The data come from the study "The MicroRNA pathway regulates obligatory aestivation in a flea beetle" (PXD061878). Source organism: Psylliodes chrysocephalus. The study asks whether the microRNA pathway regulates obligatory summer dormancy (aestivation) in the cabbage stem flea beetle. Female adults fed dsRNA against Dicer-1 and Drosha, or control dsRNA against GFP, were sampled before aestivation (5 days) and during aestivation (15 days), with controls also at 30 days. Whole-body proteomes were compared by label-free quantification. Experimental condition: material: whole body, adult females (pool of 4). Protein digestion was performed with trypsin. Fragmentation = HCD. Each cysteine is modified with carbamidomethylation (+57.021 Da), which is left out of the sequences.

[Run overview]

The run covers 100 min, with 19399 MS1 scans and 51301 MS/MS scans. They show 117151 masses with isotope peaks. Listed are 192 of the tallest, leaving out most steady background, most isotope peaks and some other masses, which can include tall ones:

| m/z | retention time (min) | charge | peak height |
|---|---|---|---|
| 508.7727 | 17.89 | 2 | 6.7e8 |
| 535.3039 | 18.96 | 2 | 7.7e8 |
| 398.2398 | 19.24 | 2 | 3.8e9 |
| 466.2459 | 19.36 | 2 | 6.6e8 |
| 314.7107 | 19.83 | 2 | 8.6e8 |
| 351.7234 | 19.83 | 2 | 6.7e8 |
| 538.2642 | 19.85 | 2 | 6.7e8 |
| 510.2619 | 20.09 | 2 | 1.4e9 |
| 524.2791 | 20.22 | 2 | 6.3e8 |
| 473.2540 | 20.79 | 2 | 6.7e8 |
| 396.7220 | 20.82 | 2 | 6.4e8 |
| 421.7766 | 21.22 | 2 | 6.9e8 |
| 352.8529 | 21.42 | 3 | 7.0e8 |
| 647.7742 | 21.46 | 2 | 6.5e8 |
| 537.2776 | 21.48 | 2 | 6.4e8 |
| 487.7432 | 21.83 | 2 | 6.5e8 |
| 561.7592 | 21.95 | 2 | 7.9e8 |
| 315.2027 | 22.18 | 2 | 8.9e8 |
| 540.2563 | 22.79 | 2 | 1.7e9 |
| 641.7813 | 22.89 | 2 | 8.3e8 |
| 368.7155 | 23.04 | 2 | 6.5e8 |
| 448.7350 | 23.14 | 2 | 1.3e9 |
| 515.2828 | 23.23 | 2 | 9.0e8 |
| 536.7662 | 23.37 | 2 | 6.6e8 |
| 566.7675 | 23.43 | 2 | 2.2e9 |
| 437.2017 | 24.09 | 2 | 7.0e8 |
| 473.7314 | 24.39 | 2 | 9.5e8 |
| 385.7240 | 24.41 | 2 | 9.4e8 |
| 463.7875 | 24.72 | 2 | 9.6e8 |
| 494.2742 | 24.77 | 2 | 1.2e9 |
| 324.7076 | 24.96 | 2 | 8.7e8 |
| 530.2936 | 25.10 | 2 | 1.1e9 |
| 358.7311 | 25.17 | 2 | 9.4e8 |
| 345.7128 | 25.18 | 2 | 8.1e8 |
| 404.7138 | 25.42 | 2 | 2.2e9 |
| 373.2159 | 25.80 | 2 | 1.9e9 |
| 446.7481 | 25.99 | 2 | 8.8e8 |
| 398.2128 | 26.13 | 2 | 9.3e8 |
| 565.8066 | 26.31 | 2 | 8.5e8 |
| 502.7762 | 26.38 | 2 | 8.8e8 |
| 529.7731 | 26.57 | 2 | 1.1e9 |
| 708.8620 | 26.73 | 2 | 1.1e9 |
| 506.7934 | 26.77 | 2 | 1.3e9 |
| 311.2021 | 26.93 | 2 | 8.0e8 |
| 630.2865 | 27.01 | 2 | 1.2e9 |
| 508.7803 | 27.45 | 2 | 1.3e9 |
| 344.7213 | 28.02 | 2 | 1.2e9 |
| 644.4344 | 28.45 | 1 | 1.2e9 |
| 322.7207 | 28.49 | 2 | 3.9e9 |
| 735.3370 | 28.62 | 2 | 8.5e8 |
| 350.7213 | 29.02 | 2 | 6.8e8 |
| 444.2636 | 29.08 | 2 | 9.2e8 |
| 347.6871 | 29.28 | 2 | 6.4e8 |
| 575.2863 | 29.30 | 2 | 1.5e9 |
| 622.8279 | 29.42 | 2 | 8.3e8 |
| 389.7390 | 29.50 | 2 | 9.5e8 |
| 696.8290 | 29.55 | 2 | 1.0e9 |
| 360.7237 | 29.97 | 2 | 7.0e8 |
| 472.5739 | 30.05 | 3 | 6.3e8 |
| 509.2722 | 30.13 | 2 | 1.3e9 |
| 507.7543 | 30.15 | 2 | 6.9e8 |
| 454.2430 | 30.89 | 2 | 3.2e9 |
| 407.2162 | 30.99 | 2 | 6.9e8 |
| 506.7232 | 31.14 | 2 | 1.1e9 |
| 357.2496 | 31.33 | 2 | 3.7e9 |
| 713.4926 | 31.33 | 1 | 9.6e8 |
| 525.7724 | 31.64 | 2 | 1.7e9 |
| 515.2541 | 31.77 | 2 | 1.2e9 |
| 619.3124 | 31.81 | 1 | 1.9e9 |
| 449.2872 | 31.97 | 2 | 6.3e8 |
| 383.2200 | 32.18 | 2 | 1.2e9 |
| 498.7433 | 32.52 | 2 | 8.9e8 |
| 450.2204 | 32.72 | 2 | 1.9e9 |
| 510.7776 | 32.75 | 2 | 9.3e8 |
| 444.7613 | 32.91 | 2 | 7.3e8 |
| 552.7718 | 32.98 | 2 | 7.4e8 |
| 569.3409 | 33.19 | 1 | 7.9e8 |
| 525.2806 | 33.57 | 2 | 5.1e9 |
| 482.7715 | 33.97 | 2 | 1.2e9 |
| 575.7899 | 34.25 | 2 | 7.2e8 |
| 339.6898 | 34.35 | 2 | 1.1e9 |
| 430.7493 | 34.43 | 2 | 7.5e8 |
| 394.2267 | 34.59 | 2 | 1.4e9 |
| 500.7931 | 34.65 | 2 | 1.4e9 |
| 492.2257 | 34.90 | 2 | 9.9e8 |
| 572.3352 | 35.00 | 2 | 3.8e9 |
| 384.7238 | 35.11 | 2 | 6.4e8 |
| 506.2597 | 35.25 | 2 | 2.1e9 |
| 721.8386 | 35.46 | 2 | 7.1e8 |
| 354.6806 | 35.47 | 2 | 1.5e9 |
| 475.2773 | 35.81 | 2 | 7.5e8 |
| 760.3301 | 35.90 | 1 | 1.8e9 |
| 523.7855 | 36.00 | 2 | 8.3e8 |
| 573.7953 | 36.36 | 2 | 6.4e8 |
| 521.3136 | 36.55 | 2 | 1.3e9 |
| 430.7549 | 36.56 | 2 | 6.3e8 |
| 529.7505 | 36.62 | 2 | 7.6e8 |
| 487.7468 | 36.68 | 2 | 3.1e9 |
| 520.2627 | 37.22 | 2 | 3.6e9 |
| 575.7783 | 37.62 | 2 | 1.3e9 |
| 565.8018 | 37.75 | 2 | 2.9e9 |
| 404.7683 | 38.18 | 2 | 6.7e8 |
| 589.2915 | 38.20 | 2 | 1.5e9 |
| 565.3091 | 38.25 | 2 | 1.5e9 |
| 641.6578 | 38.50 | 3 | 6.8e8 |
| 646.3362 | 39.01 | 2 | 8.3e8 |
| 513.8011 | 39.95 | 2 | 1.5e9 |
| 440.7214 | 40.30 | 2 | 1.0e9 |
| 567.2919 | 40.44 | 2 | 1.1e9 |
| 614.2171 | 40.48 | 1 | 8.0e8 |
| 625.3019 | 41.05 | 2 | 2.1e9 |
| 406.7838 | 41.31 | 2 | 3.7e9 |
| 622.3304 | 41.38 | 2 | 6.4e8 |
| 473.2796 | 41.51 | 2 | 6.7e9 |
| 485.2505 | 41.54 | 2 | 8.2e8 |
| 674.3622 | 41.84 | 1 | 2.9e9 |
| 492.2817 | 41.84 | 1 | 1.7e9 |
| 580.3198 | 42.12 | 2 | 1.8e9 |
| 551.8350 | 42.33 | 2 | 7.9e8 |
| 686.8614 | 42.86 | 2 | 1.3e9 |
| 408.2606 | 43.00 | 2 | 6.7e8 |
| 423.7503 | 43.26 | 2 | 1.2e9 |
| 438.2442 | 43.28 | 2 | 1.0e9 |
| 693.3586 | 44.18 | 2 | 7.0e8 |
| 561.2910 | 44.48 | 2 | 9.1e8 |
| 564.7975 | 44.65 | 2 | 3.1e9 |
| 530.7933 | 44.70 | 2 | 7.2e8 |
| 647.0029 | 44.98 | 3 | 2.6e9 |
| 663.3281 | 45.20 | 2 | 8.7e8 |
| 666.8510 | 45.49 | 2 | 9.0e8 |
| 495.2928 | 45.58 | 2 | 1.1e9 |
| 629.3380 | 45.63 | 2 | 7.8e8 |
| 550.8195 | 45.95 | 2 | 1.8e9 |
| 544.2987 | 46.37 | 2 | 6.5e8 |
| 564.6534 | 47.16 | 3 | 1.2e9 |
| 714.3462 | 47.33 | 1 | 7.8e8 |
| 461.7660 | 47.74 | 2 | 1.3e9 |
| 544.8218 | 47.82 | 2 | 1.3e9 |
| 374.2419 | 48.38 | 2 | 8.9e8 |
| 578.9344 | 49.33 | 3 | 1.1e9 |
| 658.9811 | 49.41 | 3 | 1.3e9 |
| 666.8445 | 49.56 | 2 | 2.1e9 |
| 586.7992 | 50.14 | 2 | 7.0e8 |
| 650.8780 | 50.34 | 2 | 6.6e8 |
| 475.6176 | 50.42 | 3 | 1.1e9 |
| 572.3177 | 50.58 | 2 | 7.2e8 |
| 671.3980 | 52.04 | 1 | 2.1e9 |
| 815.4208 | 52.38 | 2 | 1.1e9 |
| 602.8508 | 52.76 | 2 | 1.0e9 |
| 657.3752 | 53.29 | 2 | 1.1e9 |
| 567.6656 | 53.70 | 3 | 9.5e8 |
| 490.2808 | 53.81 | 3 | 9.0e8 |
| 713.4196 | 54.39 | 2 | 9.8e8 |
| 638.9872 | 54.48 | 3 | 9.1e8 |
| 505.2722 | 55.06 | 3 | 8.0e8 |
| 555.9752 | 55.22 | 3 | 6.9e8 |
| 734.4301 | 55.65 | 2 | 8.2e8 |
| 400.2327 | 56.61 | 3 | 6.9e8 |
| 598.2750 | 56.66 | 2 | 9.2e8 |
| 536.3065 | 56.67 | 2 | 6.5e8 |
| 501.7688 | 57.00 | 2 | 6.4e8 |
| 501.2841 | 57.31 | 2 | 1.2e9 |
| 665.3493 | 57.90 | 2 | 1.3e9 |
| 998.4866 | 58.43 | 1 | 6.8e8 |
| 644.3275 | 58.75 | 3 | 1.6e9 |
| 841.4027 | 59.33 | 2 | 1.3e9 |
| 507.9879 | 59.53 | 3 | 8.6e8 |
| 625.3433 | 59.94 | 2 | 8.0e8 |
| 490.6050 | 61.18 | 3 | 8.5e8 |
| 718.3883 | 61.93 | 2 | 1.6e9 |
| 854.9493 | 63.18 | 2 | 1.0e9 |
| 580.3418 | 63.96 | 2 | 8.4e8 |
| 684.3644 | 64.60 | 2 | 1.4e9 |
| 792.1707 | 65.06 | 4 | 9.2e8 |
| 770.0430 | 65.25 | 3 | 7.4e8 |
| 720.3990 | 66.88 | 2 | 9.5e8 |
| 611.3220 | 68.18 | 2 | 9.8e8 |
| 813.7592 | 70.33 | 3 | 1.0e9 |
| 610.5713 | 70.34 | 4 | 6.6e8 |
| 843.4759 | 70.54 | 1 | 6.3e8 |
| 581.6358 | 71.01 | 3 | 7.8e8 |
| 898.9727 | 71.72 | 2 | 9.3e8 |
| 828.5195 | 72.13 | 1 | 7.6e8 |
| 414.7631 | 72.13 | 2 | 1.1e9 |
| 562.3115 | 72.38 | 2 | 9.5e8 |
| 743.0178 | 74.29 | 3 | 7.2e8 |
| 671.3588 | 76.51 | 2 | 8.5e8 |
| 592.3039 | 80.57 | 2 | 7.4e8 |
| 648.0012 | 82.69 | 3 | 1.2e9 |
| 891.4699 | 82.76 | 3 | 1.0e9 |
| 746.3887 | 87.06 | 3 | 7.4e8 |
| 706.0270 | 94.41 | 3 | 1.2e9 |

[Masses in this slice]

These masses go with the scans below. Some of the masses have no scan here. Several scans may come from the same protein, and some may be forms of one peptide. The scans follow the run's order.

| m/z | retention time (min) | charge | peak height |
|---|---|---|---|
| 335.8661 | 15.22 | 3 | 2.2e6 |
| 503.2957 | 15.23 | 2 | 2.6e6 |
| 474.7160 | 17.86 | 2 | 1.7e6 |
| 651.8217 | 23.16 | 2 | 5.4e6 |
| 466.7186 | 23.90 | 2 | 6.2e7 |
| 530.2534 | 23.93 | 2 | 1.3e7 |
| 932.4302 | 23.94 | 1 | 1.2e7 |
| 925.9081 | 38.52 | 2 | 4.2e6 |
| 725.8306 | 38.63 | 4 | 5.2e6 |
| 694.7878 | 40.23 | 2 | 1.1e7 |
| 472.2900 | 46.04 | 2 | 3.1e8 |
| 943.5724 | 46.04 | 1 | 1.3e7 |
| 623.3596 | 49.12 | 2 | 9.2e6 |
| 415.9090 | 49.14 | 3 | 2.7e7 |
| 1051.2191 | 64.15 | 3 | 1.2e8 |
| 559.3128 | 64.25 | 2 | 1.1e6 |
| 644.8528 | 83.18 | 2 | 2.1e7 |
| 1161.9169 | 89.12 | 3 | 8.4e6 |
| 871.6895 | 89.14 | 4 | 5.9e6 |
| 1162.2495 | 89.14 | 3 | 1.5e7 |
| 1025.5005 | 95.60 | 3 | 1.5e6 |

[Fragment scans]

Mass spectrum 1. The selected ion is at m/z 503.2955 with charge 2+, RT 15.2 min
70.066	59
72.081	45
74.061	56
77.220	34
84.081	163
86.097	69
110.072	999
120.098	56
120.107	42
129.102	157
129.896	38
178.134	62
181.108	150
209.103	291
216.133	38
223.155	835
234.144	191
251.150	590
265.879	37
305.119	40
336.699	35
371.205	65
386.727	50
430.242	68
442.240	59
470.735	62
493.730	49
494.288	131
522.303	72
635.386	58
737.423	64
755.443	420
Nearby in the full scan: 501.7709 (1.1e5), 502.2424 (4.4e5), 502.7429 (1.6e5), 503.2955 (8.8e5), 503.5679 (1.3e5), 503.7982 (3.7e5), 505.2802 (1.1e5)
Possible peptides:
1) HITLVAHSK [98%]
From: Pyruvate dehydrogenase E1 component subunit beta (PSYICH_LOCUS291, A0A9P0CI83)
Peak assignments: 234.144 y2 | 371.205 y3 | 442.240 y4 | 755.443 y7 | 251.150 b2 | 635.386 b6 | 386.727 b7^2 | 430.242 b8^2 | 129.102 y1-H2O | 216.133 y2-H2O | 737.423 y7-H2O | 223.155 a2 | 494.288 p-H2O^2 | 181.108 AH-CO internal | 209.103 AH internal | 72.081 V immonium | 74.061 T immonium | 84.081 K-NH3 immonium | 86.097 L/I immonium | 110.072 H immonium

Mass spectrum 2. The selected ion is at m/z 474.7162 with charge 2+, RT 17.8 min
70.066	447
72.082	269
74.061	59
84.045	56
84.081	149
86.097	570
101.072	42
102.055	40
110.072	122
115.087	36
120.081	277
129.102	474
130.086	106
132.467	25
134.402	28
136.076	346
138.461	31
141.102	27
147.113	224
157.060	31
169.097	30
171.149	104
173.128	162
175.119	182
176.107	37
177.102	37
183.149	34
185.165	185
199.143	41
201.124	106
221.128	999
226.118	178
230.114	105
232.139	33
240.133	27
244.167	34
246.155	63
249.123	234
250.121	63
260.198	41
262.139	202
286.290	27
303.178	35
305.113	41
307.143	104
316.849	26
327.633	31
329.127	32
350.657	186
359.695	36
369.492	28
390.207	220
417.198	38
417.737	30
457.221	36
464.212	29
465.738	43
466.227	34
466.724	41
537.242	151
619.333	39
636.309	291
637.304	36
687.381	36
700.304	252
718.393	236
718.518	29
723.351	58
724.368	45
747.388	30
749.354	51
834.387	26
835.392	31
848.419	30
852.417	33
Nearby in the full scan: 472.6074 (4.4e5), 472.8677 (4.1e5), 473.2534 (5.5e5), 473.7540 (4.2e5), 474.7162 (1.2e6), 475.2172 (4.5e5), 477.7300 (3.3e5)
Possible peptides:
1) TFYM[+15.9949]SAGR [99%]
From: Pyruvate dehydrogenase E1 component subunit beta (PSYICH_LOCUS291, A0A9P0CI83)
Peak assignments: 175.119 y1 | 232.139 y2 | 303.178 y3 | 390.207 y4 | 537.242 y5 | 700.304 y6 | 350.657 y6^2 | 249.123 b2 | 636.309 y6-CH4SO | 74.061 a1 | 221.128 a2 | 120.081 F immonium | 136.076 Y immonium

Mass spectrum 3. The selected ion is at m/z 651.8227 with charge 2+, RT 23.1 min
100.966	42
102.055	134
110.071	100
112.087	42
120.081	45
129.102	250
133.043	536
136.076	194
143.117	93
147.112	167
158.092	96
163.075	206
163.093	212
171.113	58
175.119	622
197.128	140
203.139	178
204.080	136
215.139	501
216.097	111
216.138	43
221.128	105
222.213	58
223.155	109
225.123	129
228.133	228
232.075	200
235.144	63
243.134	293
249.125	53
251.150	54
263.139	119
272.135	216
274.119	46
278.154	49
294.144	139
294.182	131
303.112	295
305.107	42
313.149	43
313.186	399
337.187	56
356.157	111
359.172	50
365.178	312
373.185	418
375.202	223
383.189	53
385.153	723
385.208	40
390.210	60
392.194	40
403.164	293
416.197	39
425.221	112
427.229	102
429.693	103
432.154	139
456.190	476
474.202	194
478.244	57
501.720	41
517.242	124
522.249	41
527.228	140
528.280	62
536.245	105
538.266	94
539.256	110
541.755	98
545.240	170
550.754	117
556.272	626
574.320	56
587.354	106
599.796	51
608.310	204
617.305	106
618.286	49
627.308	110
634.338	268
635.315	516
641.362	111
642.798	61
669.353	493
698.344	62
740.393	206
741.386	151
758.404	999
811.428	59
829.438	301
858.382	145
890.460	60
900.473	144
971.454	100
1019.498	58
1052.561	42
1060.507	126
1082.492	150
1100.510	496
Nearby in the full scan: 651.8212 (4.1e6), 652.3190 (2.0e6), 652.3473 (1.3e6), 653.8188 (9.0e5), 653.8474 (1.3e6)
Possible peptides:
1) ELCAAPSKNEIA [99%]
From: Uncharacterized protein (PSYICH_LOCUS2394, A0A9P0CLK4)
Peak assignments: 203.139 y2 | 574.320 y5 | 758.404 y7 | 829.438 y8 | 900.473 y9 | 1060.507 y10 | 243.134 b2 | 403.164 b3 | 474.202 b4 | 545.240 b5 | 971.454 b9 | 1100.510 b10 | 550.754 b10^2 | 740.393 y7-H2O | 741.386 y7-NH3 | 811.428 y8-H2O | 522.249 y10-NH3^2 | 225.123 b2-H2O | 385.153 b3-H2O | 456.190 b4-H2O | 527.228 b5-H2O | 1082.492 b10-H2O | 541.755 b10-H2O^2 | 102.055 a1 | 215.139 a2 | 517.242 a5 | 303.112 CAA internal | 313.186 PSK internal | 416.197 LCAA internal | 427.229 PSKN internal | 556.272 PSKNE internal | 669.353 PSKNEI internal | 133.043 C(cam) immonium

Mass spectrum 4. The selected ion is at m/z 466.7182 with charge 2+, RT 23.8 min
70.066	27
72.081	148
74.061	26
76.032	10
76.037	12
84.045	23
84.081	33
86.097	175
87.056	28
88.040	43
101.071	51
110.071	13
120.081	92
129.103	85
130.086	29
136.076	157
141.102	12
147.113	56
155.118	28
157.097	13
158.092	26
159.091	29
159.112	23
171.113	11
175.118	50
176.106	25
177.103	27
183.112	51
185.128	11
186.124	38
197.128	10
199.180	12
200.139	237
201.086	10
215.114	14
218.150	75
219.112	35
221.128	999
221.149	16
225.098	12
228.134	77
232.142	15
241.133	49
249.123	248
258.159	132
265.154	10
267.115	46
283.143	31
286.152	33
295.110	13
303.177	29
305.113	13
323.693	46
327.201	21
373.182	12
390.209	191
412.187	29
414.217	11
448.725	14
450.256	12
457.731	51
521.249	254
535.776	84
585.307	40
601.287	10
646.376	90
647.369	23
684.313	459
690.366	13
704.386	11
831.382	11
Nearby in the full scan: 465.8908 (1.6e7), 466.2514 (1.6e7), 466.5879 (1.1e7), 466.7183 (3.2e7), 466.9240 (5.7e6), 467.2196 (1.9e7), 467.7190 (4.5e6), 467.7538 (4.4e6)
Compared with scan 2, this peptide measures about 16.00 Da lighter. Shared peaks include scan 2's b2, y1, y2, y3 and y4. Moved by the same mass: that scan's y5 to 521.249, y6 to 684.313.
Possible peptides:
1) TFYMSAGR [99%]
From: Pyruvate dehydrogenase E1 component subunit beta (PSYICH_LOCUS291, A0A9P0CI83)
Peak assignments: 175.118 y1 | 232.142 y2 | 303.177 y3 | 390.209 y4 | 521.249 y5 | 684.313 y6 | 831.382 y7 | 249.123 b2 | 412.187 b3 | 158.092 y1-NH3 | 215.114 y2-NH3 | 286.152 y3-NH3 | 373.182 y4-NH3 | 74.061 a1 | 221.128 a2 | 267.115 YM-CO internal | 295.110 YM internal | 120.081 F immonium | 136.076 Y immonium

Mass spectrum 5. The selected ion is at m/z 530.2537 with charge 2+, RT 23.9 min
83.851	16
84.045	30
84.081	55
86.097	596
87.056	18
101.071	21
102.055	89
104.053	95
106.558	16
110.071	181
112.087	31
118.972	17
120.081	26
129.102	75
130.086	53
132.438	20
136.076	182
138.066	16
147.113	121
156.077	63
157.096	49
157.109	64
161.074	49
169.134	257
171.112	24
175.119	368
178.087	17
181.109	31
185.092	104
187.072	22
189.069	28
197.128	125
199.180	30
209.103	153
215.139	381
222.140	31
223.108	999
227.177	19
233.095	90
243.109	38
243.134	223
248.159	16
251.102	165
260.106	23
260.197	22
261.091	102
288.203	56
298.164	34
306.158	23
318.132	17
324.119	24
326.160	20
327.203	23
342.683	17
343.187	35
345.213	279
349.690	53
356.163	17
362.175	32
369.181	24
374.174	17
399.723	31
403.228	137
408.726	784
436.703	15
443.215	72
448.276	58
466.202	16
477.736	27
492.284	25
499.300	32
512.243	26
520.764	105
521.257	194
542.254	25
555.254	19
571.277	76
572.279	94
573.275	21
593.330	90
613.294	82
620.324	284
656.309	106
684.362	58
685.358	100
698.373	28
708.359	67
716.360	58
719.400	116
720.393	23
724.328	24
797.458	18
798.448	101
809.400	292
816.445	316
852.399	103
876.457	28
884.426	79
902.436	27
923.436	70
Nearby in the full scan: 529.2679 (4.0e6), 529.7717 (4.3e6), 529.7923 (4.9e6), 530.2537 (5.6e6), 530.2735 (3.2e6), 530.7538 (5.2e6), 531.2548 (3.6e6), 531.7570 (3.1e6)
Possible peptides:
1) SYTDTFPTK [99%]
From: Uncharacterized protein (PSYICH_LOCUS2394, A0A9P0CLK4)
Peak assignments: 147.113 y1 | 248.159 y2 | 345.213 y3 | 492.284 y4 | 593.330 y5 | 708.359 y6 | 809.400 y7 | 251.102 b2 | 129.102 y1-H2O | 130.086 y1-NH3 | 327.203 y3-H2O | 477.736 y8-H2O^2 | 233.095 b2-H2O | 223.108 a2 | 521.257 p-H2O^2 | 318.132 TDT internal | 84.081 K-NH3 immonium | 120.081 F immonium | 136.076 Y immonium

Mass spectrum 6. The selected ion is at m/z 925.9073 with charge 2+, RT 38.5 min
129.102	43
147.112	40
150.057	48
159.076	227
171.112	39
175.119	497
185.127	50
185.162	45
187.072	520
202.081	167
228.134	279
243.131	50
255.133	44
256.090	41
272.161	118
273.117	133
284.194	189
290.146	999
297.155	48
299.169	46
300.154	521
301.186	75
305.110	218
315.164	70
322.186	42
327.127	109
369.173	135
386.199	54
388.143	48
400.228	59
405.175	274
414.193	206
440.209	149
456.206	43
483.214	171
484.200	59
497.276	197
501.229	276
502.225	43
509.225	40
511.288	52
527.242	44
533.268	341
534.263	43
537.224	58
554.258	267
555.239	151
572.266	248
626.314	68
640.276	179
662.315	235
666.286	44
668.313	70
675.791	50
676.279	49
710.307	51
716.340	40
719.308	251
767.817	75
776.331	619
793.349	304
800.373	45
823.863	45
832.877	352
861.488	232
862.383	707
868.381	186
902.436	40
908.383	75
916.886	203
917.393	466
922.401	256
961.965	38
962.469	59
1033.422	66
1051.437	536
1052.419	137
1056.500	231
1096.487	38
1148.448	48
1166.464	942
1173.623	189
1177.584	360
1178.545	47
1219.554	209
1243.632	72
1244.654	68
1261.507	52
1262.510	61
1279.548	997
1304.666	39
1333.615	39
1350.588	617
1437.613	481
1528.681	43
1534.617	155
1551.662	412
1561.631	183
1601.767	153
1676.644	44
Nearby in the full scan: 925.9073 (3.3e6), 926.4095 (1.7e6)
Possible peptides:
1) DALNSALDEEMEKDDR [99%]
From: Pyruvate dehydrogenase E1 component subunit beta (PSYICH_LOCUS291, A0A9P0CI83)
Peak assignments: 175.119 y1 | 290.146 y2 | 405.175 y3 | 533.268 y4 | 662.315 y5 | 793.349 y6 | 922.401 y7 | 1051.437 y8 | 1166.464 y9 | 1279.548 y10 | 640.276 y10^2 | 1350.588 y11 | 675.791 y11^2 | 1437.613 y12 | 719.308 y12^2 | 1551.662 y13 | 776.331 y13^2 | 832.877 y14^2 | 868.381 y15^2 | 187.072 b2 | 300.154 b3 | 414.193 b4 | 501.229 b5 | 572.266 b6 | 800.373 b8 | 273.117 y2-NH3 | 388.143 y3-NH3 | 1033.422 y8-H2O | 1148.448 y9-H2O | 1262.510 y10-NH3 | 710.307 y12-H2O^2 | 1534.617 y13-NH3 | 767.817 y13-NH3^2 | 823.863 y14-H2O^2 | 483.214 b5-H2O | 484.200 b5-NH3 | 554.258 b6-H2O | 555.239 b6-NH3 | 668.313 b7-NH3 | 159.076 a2 | 272.161 a3 | 916.886 p-H2O^2 | 917.393 p-NH3^2 | 185.127 AL internal | 202.081 NS internal | 228.134 LN internal | 297.155 LNS-H2O internal | 299.169 ALN internal | 315.164 LNS internal

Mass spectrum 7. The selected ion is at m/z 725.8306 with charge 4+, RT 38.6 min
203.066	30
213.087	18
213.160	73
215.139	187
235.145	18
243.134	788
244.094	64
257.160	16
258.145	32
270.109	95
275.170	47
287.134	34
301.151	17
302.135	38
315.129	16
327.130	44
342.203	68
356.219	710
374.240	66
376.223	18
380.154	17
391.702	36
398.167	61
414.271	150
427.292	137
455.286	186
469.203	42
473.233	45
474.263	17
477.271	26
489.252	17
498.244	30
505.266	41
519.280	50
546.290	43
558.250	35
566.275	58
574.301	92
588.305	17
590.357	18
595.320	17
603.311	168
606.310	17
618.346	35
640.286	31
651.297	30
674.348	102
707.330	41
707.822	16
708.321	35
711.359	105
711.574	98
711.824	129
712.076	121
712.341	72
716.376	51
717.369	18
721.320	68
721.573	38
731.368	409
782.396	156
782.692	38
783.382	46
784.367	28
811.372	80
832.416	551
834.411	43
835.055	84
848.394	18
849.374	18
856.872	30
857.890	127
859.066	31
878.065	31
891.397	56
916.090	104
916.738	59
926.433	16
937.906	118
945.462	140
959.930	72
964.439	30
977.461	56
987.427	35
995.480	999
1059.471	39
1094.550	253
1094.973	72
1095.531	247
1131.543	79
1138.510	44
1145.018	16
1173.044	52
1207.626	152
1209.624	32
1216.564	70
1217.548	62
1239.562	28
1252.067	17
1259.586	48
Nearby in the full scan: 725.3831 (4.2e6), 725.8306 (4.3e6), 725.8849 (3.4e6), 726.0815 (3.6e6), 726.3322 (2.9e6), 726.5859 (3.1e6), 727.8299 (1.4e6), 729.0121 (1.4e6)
Possible peptides:
1) GPN[+0.9840]GAASGVAAQHSQCFGAWYAHCPGLK [95%]
From: Pyruvate dehydrogenase E1 component subunit beta (PSYICH_LOCUS291, A0A9P0CI83)
Peak assignments: 414.271 y4 | 574.301 y5 | 711.359 y6 | 782.396 y7 | 391.702 y7^2 | 945.462 y8 | 473.233 y8^2 | 1131.543 y9 | 566.275 y9^2 | 1259.586 y11 | 891.397 y15^2 | 959.930 y16^2 | 640.286 y16^3 | 1059.471 y18^2 | 1173.044 y21^2 | 1216.564 y22^2 | 811.372 y22^3 | 1252.067 y23^2 | 835.055 y23^3 | 916.090 y26^3 | 711.574 y27^4 | 270.109 b3 | 327.130 b4 | 398.167 b5 | 469.203 b6 | 380.154 b5-H2O | 964.439 b12-H2O | 721.320 p-H2O^4 | 721.573 p-NH3^4 | 244.094 N[+0.9840]GA internal | 287.134 GAAS internal | 315.129 N[+0.9840]GAA internal | 558.250 WYAH internal | 711.824 y27^4 isotope | 712.076 y27^4 2nd isotope

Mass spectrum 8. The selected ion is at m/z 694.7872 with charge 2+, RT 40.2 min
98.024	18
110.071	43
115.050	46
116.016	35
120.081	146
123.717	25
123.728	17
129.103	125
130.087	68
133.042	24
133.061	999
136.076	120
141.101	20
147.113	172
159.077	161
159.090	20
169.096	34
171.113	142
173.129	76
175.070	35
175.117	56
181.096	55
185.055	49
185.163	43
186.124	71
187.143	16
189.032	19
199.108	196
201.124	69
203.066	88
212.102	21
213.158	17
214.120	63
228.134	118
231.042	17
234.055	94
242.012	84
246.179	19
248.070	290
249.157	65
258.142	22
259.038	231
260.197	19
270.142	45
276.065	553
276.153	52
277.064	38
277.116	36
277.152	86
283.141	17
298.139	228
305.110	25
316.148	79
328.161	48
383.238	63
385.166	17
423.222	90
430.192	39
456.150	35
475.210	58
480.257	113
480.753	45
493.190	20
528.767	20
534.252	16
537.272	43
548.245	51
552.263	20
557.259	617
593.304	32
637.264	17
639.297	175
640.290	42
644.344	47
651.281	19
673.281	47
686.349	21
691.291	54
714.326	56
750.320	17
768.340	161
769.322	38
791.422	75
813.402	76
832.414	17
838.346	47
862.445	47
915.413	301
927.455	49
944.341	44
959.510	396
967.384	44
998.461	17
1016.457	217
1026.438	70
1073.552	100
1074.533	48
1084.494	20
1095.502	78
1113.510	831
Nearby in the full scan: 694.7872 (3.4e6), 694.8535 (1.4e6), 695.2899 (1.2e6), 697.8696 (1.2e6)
Possible peptides:
1) DCPTFESEFEK [99%]
From: Uncharacterized protein (PSYICH_LOCUS2394, A0A9P0CLK4)
Peak assignments: 147.113 y1 | 276.153 y2 | 423.222 y3 | 552.263 y4 | 639.297 y5 | 768.340 y6 | 915.413 y7 | 1016.457 y8 | 1113.510 y9 | 557.259 y9^2 | 276.065 b2 | 129.103 y1-H2O | 130.087 y1-NH3 | 258.142 y2-H2O | 534.252 y4-H2O | 1095.502 y9-H2O | 456.150 b4-H2O | 248.070 a2 | 171.113 PT-CO internal | 181.096 PT-H2O internal | 199.108 PT internal | 277.116 FE internal | 493.190 FESE internal | 691.291 PTFESE internal | 120.081 F immonium | 133.042 C(cam) immonium

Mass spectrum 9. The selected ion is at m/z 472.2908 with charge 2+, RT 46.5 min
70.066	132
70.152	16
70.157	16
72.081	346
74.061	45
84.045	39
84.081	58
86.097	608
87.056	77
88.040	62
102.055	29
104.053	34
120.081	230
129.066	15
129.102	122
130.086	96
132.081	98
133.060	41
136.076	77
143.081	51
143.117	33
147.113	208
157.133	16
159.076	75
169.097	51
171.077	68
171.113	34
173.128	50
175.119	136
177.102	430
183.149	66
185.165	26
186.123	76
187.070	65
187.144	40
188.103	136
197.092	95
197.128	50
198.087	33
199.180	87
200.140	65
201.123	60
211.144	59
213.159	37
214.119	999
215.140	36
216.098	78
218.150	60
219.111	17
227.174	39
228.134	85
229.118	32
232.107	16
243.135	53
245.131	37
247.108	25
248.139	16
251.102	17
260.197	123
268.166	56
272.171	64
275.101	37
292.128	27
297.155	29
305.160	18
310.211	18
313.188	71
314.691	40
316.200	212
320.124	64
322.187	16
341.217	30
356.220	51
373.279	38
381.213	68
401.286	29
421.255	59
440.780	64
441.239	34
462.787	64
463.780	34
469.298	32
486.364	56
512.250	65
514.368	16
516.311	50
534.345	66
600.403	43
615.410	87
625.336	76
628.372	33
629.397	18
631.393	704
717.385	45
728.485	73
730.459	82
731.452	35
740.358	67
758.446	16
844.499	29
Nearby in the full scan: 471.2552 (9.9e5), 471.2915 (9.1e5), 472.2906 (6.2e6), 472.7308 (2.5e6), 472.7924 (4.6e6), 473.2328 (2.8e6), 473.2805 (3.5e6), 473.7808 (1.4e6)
Possible peptides:
1) VNVPIVFR [99%]
From: Pyruvate dehydrogenase E1 component subunit beta (PSYICH_LOCUS291, A0A9P0CI83)
Peak assignments: 175.119 y1 | 322.187 y2 | 421.255 y3 | 534.345 y4 | 631.393 y5 | 316.200 y5^2 | 730.459 y6 | 844.499 y7 | 214.119 b2 | 313.188 b3 | 305.160 y2-NH3 | 197.092 b2-NH3 | 186.123 a2 | 463.780 p-NH3^2 | 183.149 PI-CO internal | 185.165 IV-CO internal | 197.128 VP internal | 211.144 PI internal | 213.159 IV internal | 310.211 VPI internal | 70.066 P immonium | 72.081 V immonium | 86.097 L/I immonium | 87.056 N immonium | 120.081 F immonium

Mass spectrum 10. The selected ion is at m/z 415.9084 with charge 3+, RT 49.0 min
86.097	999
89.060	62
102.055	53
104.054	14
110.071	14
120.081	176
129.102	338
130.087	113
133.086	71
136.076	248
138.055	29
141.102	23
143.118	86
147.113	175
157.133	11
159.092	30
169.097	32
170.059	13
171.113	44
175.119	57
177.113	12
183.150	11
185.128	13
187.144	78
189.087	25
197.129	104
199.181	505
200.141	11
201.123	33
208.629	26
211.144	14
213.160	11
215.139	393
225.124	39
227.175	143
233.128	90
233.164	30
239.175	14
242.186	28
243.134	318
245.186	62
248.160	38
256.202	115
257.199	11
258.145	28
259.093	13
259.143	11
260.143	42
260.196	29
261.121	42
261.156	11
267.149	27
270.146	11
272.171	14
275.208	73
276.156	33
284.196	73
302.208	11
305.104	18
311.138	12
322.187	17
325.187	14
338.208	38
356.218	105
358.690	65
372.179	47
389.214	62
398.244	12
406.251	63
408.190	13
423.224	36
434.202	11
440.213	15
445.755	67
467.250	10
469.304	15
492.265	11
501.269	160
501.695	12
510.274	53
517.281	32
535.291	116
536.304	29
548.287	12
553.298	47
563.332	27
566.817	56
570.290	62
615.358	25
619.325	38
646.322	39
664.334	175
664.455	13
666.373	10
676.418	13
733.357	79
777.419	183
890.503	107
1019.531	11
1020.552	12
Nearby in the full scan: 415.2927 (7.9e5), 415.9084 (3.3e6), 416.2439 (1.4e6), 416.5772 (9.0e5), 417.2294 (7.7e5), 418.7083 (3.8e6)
Possible peptides:
1) LLELLEEMKK [99%]
From: Uncharacterized protein (PSYICH_LOCUS2394, A0A9P0CLK4)
Peak assignments: 147.113 y1 | 275.208 y2 | 406.251 y3 | 535.291 y4 | 664.334 y5 | 777.419 y6 | 389.214 y6^2 | 890.503 y7 | 445.755 y7^2 | 510.274 y8^2 | 566.817 y9^2 | 227.175 b2 | 356.218 b3 | 469.304 b4 | 129.102 y1-H2O | 130.087 y1-NH3 | 257.199 y2-H2O | 517.281 y4-H2O | 259.143 y4-H2O^2 | 646.322 y5-H2O | 501.269 y8-H2O^2 | 338.208 b3-H2O | 199.181 a2 | 215.139 LE-CO internal | 225.124 LE-H2O internal | 243.134 LE internal | 259.093 EE internal | 260.143 MK internal | 372.179 LEE internal | 86.097 L/I immonium | 102.055 E immonium | 104.054 M immonium

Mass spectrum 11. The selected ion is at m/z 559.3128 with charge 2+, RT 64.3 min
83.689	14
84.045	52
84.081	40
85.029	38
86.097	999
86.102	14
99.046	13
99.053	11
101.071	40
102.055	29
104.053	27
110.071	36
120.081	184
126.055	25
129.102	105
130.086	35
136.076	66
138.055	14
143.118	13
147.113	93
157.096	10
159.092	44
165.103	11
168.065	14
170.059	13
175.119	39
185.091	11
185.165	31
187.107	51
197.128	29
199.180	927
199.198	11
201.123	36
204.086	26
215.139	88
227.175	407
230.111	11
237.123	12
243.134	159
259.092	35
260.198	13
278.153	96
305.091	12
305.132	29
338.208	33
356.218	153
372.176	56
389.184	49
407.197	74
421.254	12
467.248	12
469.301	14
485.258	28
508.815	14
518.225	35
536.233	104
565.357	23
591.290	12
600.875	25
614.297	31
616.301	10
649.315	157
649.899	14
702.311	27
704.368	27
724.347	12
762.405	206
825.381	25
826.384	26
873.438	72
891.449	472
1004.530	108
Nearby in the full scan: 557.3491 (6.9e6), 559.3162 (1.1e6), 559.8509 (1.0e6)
Compared with scan 10, the neutral mass is about 128.09 Da lighter. Recurring here: scan 10's b2, b3, b4 and y1. Shifted by that mass: scan 10's y3 to 278.153 (y2 here), y4 to 407.197 (y3 here), y5 to 536.233 (y4 here), y7 to 762.405 (y6 here).
Possible peptides:
1) LLELLEEMK [99%]
From: Uncharacterized protein (PSYICH_LOCUS2394, A0A9P0CLK4)
Peak assignments: 147.113 y1 | 278.153 y2 | 407.197 y3 | 536.233 y4 | 762.405 y6 | 891.449 y7 | 1004.530 y8 | 227.175 b2 | 356.218 b3 | 469.301 b4 | 129.102 y1-H2O | 130.086 y1-NH3 | 389.184 y3-H2O | 518.225 y4-H2O | 873.438 y7-H2O | 338.208 b3-H2O | 199.180 a2 | 215.139 LE-CO internal | 243.134 LE internal | 259.092 EE internal | 372.176 LEE internal | 485.258 ELLE internal | 84.045 E-H2O immonium | 84.081 K-NH3 immonium | 86.097 L/I immonium | 102.055 E immonium | 104.053 M immonium

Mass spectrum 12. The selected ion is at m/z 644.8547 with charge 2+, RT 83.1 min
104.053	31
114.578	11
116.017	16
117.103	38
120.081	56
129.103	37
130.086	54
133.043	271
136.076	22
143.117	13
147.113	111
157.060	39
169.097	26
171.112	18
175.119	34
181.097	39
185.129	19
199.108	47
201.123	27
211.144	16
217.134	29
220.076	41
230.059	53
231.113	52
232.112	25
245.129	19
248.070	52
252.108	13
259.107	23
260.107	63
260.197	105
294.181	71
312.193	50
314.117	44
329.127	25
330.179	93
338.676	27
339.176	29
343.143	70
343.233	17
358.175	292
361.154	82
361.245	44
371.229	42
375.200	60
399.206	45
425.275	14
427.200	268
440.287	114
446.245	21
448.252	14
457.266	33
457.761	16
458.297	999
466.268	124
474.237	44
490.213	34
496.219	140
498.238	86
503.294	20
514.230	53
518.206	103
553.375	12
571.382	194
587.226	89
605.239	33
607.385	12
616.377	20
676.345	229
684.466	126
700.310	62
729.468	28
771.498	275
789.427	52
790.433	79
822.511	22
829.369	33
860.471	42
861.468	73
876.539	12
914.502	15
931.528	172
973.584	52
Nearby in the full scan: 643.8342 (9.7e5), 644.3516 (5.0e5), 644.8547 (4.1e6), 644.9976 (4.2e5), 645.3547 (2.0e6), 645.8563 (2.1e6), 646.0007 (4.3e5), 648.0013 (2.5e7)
Possible peptides:
1) [-17.0265]-QFVCSLIPTIK [99%]
From: Uncharacterized protein (PSYICH_LOCUS2394, A0A9P0CLK4)
Peak assignments: 147.113 y1 | 260.197 y2 | 361.245 y3 | 458.297 y4 | 571.382 y5 | 684.466 y6 | 771.498 y7 | 931.528 y8 | 466.268 y8^2 | 259.107 b2 | 358.175 b3 | 518.206 b4 | 605.239 b5 | 129.103 y1-H2O | 130.086 y1-NH3 | 343.233 y3-H2O | 440.287 y4-H2O | 553.375 y5-H2O | 914.502 y8-NH3 | 457.266 y8-H2O^2 | 587.226 b5-H2O | 700.310 b6-H2O | 231.113 a2 | 330.179 a3 | 490.213 a4 | 171.112 PT-CO internal | 181.097 PT-H2O internal | 199.108 PT internal | 201.123 SL internal | 211.144 IP internal | 220.076 CS-CO internal | 230.059 CS-H2O internal | 232.112 VC-CO internal | 248.070 CS internal | 260.107 VC internal | 294.181 IPT-H2O internal | 312.193 IPT internal | 343.143 CSL-H2O internal | 361.154 CSL internal | 425.275 LIPT internal | 474.237 CSLI internal | 120.081 F immonium | 133.043 C(cam) immonium
Looks chimeric with: HNIMDFAMPFLIQVTR/3 at m/z 645.00, with 175.119 y1 | 252.108 b2 | 503.294 y4 | 616.377 y5 | 829.369 b7 | 973.584 y8

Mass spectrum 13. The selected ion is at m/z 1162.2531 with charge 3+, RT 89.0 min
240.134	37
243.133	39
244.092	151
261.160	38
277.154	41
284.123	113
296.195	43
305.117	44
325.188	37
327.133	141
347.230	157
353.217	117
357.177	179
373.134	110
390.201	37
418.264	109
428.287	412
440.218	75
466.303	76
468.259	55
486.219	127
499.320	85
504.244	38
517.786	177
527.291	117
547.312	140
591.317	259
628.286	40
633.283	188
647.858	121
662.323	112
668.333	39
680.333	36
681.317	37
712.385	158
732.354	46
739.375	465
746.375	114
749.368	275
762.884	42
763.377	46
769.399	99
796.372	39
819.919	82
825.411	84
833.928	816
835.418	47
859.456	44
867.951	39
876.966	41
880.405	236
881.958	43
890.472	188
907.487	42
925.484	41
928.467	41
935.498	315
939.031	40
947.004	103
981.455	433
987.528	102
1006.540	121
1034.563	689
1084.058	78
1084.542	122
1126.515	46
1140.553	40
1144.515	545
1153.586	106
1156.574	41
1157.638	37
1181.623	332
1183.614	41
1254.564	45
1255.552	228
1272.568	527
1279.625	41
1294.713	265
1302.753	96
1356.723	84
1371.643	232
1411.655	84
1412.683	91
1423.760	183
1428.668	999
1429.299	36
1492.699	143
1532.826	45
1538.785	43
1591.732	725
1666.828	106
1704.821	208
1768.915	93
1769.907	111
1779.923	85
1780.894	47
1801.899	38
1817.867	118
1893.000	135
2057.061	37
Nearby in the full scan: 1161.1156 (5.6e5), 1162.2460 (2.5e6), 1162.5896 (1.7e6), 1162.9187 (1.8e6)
Possible peptides:
1) AAIRDPDPVVFLENELLYGVQYTMSDEALSK selected as M+1 [99%]
From: Pyruvate dehydrogenase E1 component subunit beta (PSYICH_LOCUS291, A0A9P0CI83)
Peak assignments: 347.230 y3 | 418.264 y4 | 547.312 y5 | 662.323 y6 | 749.368 y7 | 880.405 y8 | 981.455 y9 | 1144.515 y10 | 1272.568 y11 | 1371.643 y12 | 1428.668 y13 | 1591.732 y14 | 796.372 y14^2 | 1704.821 y15 | 1817.867 y16 | 527.291 b5 | 739.375 b7 | 935.498 b9 | 468.259 b9^2 | 1034.563 b10 | 517.786 b10^2 | 1181.623 b11 | 591.317 b11^2 | 1294.713 b12 | 647.858 b12^2 | 1423.760 b13 | 712.385 b13^2 | 769.399 b14^2 | 1666.828 b15 | 833.928 b15^2 | 1779.923 b16 | 890.472 b16^2 | 1893.000 b17 | 947.004 b17^2 | 732.354 y7-NH3 | 1126.515 y10-H2O | 1254.564 y11-H2O | 1255.552 y11-NH3 | 628.286 y11-NH3^2 | 1411.655 y13-NH3 | 825.411 b15-NH3^2 | 881.958 b16-NH3^2 | 243.133 LE internal | 244.092 EN internal | 261.160 FL internal | 277.154 LY internal | 296.195 PVV internal | 357.177 LEN internal | 373.134 ENE internal | 390.201 FLE internal | 486.219 LENE internal | 504.244 FLEN internal

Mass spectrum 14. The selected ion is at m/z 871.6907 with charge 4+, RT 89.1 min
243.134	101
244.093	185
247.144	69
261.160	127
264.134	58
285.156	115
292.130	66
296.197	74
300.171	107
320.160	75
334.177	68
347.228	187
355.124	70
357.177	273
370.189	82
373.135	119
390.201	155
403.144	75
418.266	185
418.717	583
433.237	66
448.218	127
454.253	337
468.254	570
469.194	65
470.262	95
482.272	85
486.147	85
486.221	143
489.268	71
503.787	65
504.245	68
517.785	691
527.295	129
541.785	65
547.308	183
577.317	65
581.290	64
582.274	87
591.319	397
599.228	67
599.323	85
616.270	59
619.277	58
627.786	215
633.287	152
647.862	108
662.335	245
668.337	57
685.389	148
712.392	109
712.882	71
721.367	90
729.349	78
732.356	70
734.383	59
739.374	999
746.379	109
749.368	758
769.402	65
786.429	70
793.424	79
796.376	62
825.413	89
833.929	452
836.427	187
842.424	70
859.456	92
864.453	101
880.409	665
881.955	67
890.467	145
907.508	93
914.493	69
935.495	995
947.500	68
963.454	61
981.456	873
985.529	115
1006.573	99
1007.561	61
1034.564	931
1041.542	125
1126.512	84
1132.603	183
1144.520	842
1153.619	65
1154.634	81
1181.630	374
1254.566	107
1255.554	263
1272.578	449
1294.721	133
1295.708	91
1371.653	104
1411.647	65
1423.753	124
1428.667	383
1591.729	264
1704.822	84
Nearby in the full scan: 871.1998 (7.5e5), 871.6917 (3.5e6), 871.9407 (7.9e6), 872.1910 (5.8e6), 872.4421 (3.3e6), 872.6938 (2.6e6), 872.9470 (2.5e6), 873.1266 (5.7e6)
Possible peptides:
1) AAIRDPDPVVFLENELLYGVQYTMSDEALSK [99%]
From: Pyruvate dehydrogenase E1 component subunit beta (PSYICH_LOCUS291, A0A9P0CI83)
Peak assignments: 347.228 y3 | 418.266 y4 | 547.308 y5 | 662.335 y6 | 749.368 y7 | 880.409 y8 | 981.456 y9 | 1144.520 y10 | 1272.578 y11 | 1371.653 y12 | 1428.667 y13 | 1591.729 y14 | 796.376 y14^2 | 1704.822 y15 | 527.295 b5 | 739.374 b7 | 370.189 b7^2 | 836.427 b8 | 418.717 b8^2 | 935.495 b9 | 468.254 b9^2 | 1034.564 b10 | 517.785 b10^2 | 1181.630 b11 | 591.319 b11^2 | 1294.721 b12 | 647.862 b12^2 | 1423.753 b13 | 769.402 b14^2 | 833.929 b15^2 | 890.467 b16^2 | 963.454 y9-H2O | 1126.512 y10-H2O | 1254.566 y11-H2O | 1255.554 y11-NH3 | 627.786 y11-H2O^2 | 1411.647 y13-NH3 | 721.367 b7-H2O | 825.413 b15-NH3^2 | 881.955 b16-NH3^2 | 1006.573 a10 | 243.134 LE internal | 244.093 EN internal | 247.144 VF internal | 261.160 FL internal | 264.134 QY-CO internal | 285.156 GVQ internal | 292.130 QY internal | 296.197 PVV internal | 320.160 YGV internal | 334.177 LYG internal | 355.124 ENE-H2O internal | 357.177 LEN internal | 373.135 ENE internal | 390.201 FLE internal | 403.144 SDEA internal | 448.218 YGVQ internal | 470.262 NELL internal | 482.272 IRDP internal | 486.221 LENE internal | 489.268 VFLE internal | 504.245 FLEN internal | 685.389 PVVFLE internal

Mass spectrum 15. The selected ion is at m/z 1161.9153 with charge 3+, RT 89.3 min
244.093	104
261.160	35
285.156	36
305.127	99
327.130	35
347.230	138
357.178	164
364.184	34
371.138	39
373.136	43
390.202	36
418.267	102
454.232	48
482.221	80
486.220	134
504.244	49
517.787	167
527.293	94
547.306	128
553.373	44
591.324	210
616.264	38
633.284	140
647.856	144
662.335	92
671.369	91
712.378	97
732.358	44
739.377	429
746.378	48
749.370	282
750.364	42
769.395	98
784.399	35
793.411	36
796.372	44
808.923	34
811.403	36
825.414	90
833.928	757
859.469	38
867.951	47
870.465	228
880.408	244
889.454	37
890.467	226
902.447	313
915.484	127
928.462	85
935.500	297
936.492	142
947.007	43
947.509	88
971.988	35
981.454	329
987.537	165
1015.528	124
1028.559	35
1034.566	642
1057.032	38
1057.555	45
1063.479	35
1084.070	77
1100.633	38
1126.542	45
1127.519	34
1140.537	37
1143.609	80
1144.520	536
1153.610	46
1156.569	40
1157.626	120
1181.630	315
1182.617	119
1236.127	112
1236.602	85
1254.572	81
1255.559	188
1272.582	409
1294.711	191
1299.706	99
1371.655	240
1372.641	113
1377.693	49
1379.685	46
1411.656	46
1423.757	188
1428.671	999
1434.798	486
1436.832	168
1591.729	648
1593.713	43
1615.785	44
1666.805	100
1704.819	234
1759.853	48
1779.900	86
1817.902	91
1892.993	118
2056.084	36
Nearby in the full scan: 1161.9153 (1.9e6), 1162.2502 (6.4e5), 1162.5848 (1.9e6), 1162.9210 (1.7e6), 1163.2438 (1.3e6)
The same neutral mass as scan 14, at another charge and at about the same time. Shared peaks include scan 14's y9, y10, y11, y12, y13, y14, y14^2 and y15.
Possible peptides:
1) AAIRDPDPVVFLENELLYGVQYTMSDEALSK [99%]
From: Pyruvate dehydrogenase E1 component subunit beta (PSYICH_LOCUS291, A0A9P0CI83)
Peak assignments: 347.230 y3 | 418.267 y4 | 547.306 y5 | 662.335 y6 | 749.370 y7 | 880.408 y8 | 981.454 y9 | 1144.520 y10 | 1272.582 y11 | 1371.655 y12 | 1428.671 y13 | 1591.729 y14 | 796.372 y14^2 | 1704.819 y15 | 1817.902 y16 | 527.293 b5 | 739.377 b7 | 935.500 b9 | 1034.566 b10 | 517.787 b10^2 | 1181.630 b11 | 591.324 b11^2 | 1294.711 b12 | 647.856 b12^2 | 1423.757 b13 | 712.378 b13^2 | 769.395 b14^2 | 833.928 b15^2 | 890.467 b16^2 | 1892.993 b17 | 947.007 b17^2 | 2056.084 b18 | 1028.559 b18^2 | 482.221 y9-H2O^2 | 1254.572 y11-H2O | 1255.559 y11-NH3 | 1411.656 y13-NH3 | 825.414 b15-NH3^2 | 244.093 EN internal | 261.160 FL internal | 285.156 GVQ internal | 357.178 LEN internal | 373.136 ENE internal | 390.202 FLE internal | 486.220 LENE internal | 504.244 FLEN internal | 947.509 b17^2 isotope

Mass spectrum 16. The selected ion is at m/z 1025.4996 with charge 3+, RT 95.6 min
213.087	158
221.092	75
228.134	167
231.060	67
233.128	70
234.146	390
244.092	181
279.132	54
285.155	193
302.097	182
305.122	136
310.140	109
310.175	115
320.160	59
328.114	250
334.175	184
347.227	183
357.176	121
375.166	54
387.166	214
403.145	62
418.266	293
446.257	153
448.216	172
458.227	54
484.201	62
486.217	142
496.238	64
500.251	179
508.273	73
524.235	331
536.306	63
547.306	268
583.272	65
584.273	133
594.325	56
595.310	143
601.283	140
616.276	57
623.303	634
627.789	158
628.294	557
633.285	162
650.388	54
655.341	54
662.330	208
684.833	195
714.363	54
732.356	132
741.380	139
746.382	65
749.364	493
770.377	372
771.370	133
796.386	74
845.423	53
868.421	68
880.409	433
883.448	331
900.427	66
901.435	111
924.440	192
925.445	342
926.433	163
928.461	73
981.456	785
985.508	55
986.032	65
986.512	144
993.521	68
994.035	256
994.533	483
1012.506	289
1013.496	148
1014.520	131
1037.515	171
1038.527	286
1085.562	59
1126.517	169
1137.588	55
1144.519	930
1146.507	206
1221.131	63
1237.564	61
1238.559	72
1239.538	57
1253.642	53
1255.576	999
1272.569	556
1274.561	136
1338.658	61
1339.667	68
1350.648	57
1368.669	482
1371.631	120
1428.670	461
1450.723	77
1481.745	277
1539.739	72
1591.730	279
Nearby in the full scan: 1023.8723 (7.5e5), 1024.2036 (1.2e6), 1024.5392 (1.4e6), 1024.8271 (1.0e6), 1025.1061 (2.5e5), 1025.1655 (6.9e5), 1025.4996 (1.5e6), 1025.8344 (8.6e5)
Possible peptides:
1) DPDPVVFLENELLYGVQYTMSDEALSK selected as M+2 [98%]
From: Pyruvate dehydrogenase E1 component subunit beta (PSYICH_LOCUS291, A0A9P0CI83)
Peak assignments: 234.146 y2 | 347.227 y3 | 418.266 y4 | 547.306 y5 | 662.330 y6 | 749.364 y7 | 880.409 y8 | 981.456 y9 | 1144.519 y10 | 1272.569 y11 | 1371.631 y12 | 1428.670 y13 | 1591.730 y14 | 213.087 b2 | 328.114 b3 | 524.235 b5 | 623.303 b6 | 770.377 b7 | 883.448 b8 | 1012.506 b9 | 1255.576 b11 | 1368.669 b12 | 1481.745 b13 | 1126.517 y10-H2O | 627.789 y11-H2O^2 | 1237.564 b11-H2O | 1238.559 b11-NH3 | 1350.648 b12-H2O | 496.238 a5 | 595.310 a6 | 221.092 YG internal | 228.134 VQ internal | 244.092 EN internal | 285.155 GVQ internal | 310.140 PDP internal | 320.160 YGV internal | 334.175 LYG internal | 357.176 LEN internal | 403.145 SDEA internal | 448.216 YGVQ internal | 486.217 LENE internal | 508.273 PDPVV internal | 655.341 PDPVVF internal | 628.294 y11-H2O^2 isotope

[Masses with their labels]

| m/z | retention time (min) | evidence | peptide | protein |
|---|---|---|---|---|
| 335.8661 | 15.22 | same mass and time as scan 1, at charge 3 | HITLVAHSK | Pyruvate dehydrogenase E1 component subunit beta (A0A9P0CI83) |
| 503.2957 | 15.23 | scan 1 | HITLVAHSK | Pyruvate dehydrogenase E1 component subunit beta (A0A9P0CI83) |
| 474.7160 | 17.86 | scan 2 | TFYM[+15.9949]SAGR | Pyruvate dehydrogenase E1 component subunit beta (A0A9P0CI83) |
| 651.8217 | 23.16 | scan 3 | ELCAAPSKNEIA | Uncharacterized protein (A0A9P0CLK4) |
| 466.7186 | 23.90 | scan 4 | TFYMSAGR | Pyruvate dehydrogenase E1 component subunit beta (A0A9P0CI83) |
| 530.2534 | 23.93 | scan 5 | SYTDTFPTK | Uncharacterized protein (A0A9P0CLK4) |
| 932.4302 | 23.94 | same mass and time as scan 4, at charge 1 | TFYMSAGR | Pyruvate dehydrogenase E1 component subunit beta (A0A9P0CI83) |
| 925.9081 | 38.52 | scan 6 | DALNSALDEEMEKDDR | Pyruvate dehydrogenase E1 component subunit beta (A0A9P0CI83) |
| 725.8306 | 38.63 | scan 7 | GPN[+0.9840]GAASGVAAQHSQCFGAWYAHCPGLK | Pyruvate dehydrogenase E1 component subunit beta (A0A9P0CI83) |
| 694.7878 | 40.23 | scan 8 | DCPTFESEFEK | Uncharacterized protein (A0A9P0CLK4) |
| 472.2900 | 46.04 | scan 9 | VNVPIVFR | Pyruvate dehydrogenase E1 component subunit beta (A0A9P0CI83) |
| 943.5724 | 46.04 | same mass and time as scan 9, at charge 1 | VNVPIVFR | Pyruvate dehydrogenase E1 component subunit beta (A0A9P0CI83) |
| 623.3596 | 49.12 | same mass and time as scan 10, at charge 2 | LLELLEEMKK | Uncharacterized protein (A0A9P0CLK4) |
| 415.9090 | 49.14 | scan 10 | LLELLEEMKK | Uncharacterized protein (A0A9P0CLK4) |
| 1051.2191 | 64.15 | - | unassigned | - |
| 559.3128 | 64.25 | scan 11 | LLELLEEMK | Uncharacterized protein (A0A9P0CLK4) |
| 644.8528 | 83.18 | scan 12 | [-17.0265]-QFVCSLIPTIK | Uncharacterized protein (A0A9P0CLK4) |
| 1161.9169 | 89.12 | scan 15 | AAIRDPDPVVFLENELLYGVQYTMSDEALSK | Pyruvate dehydrogenase E1 component subunit beta (A0A9P0CI83) |
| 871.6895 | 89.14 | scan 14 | AAIRDPDPVVFLENELLYGVQYTMSDEALSK | Pyruvate dehydrogenase E1 component subunit beta (A0A9P0CI83) |
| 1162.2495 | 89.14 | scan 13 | AAIRDPDPVVFLENELLYGVQYTMSDEALSK selected as M+1 | Pyruvate dehydrogenase E1 component subunit beta (A0A9P0CI83) |
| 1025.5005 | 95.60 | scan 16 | DPDPVVFLENELLYGVQYTMSDEALSK selected as M+2 | Pyruvate dehydrogenase E1 component subunit beta (A0A9P0CI83) |

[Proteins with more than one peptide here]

- Scans 1, 2, 4, 6, 7, 9, 13, 14, 15 and 16: 7 peptides of Pyruvate dehydrogenase E1 component subunit beta (PSYICH_LOCUS291, A0A9P0CI83). These scans cover residues 37-52, 130-173, 189-219 and 236-244 of its 360 residues.
- Scans 3, 5, 8, 10, 11 and 12: 6 peptides of Uncharacterized protein (PSYICH_LOCUS2394, A0A9P0CLK4). These scans cover residues 60-80, 181-200 and 233-244 of its 244 residues.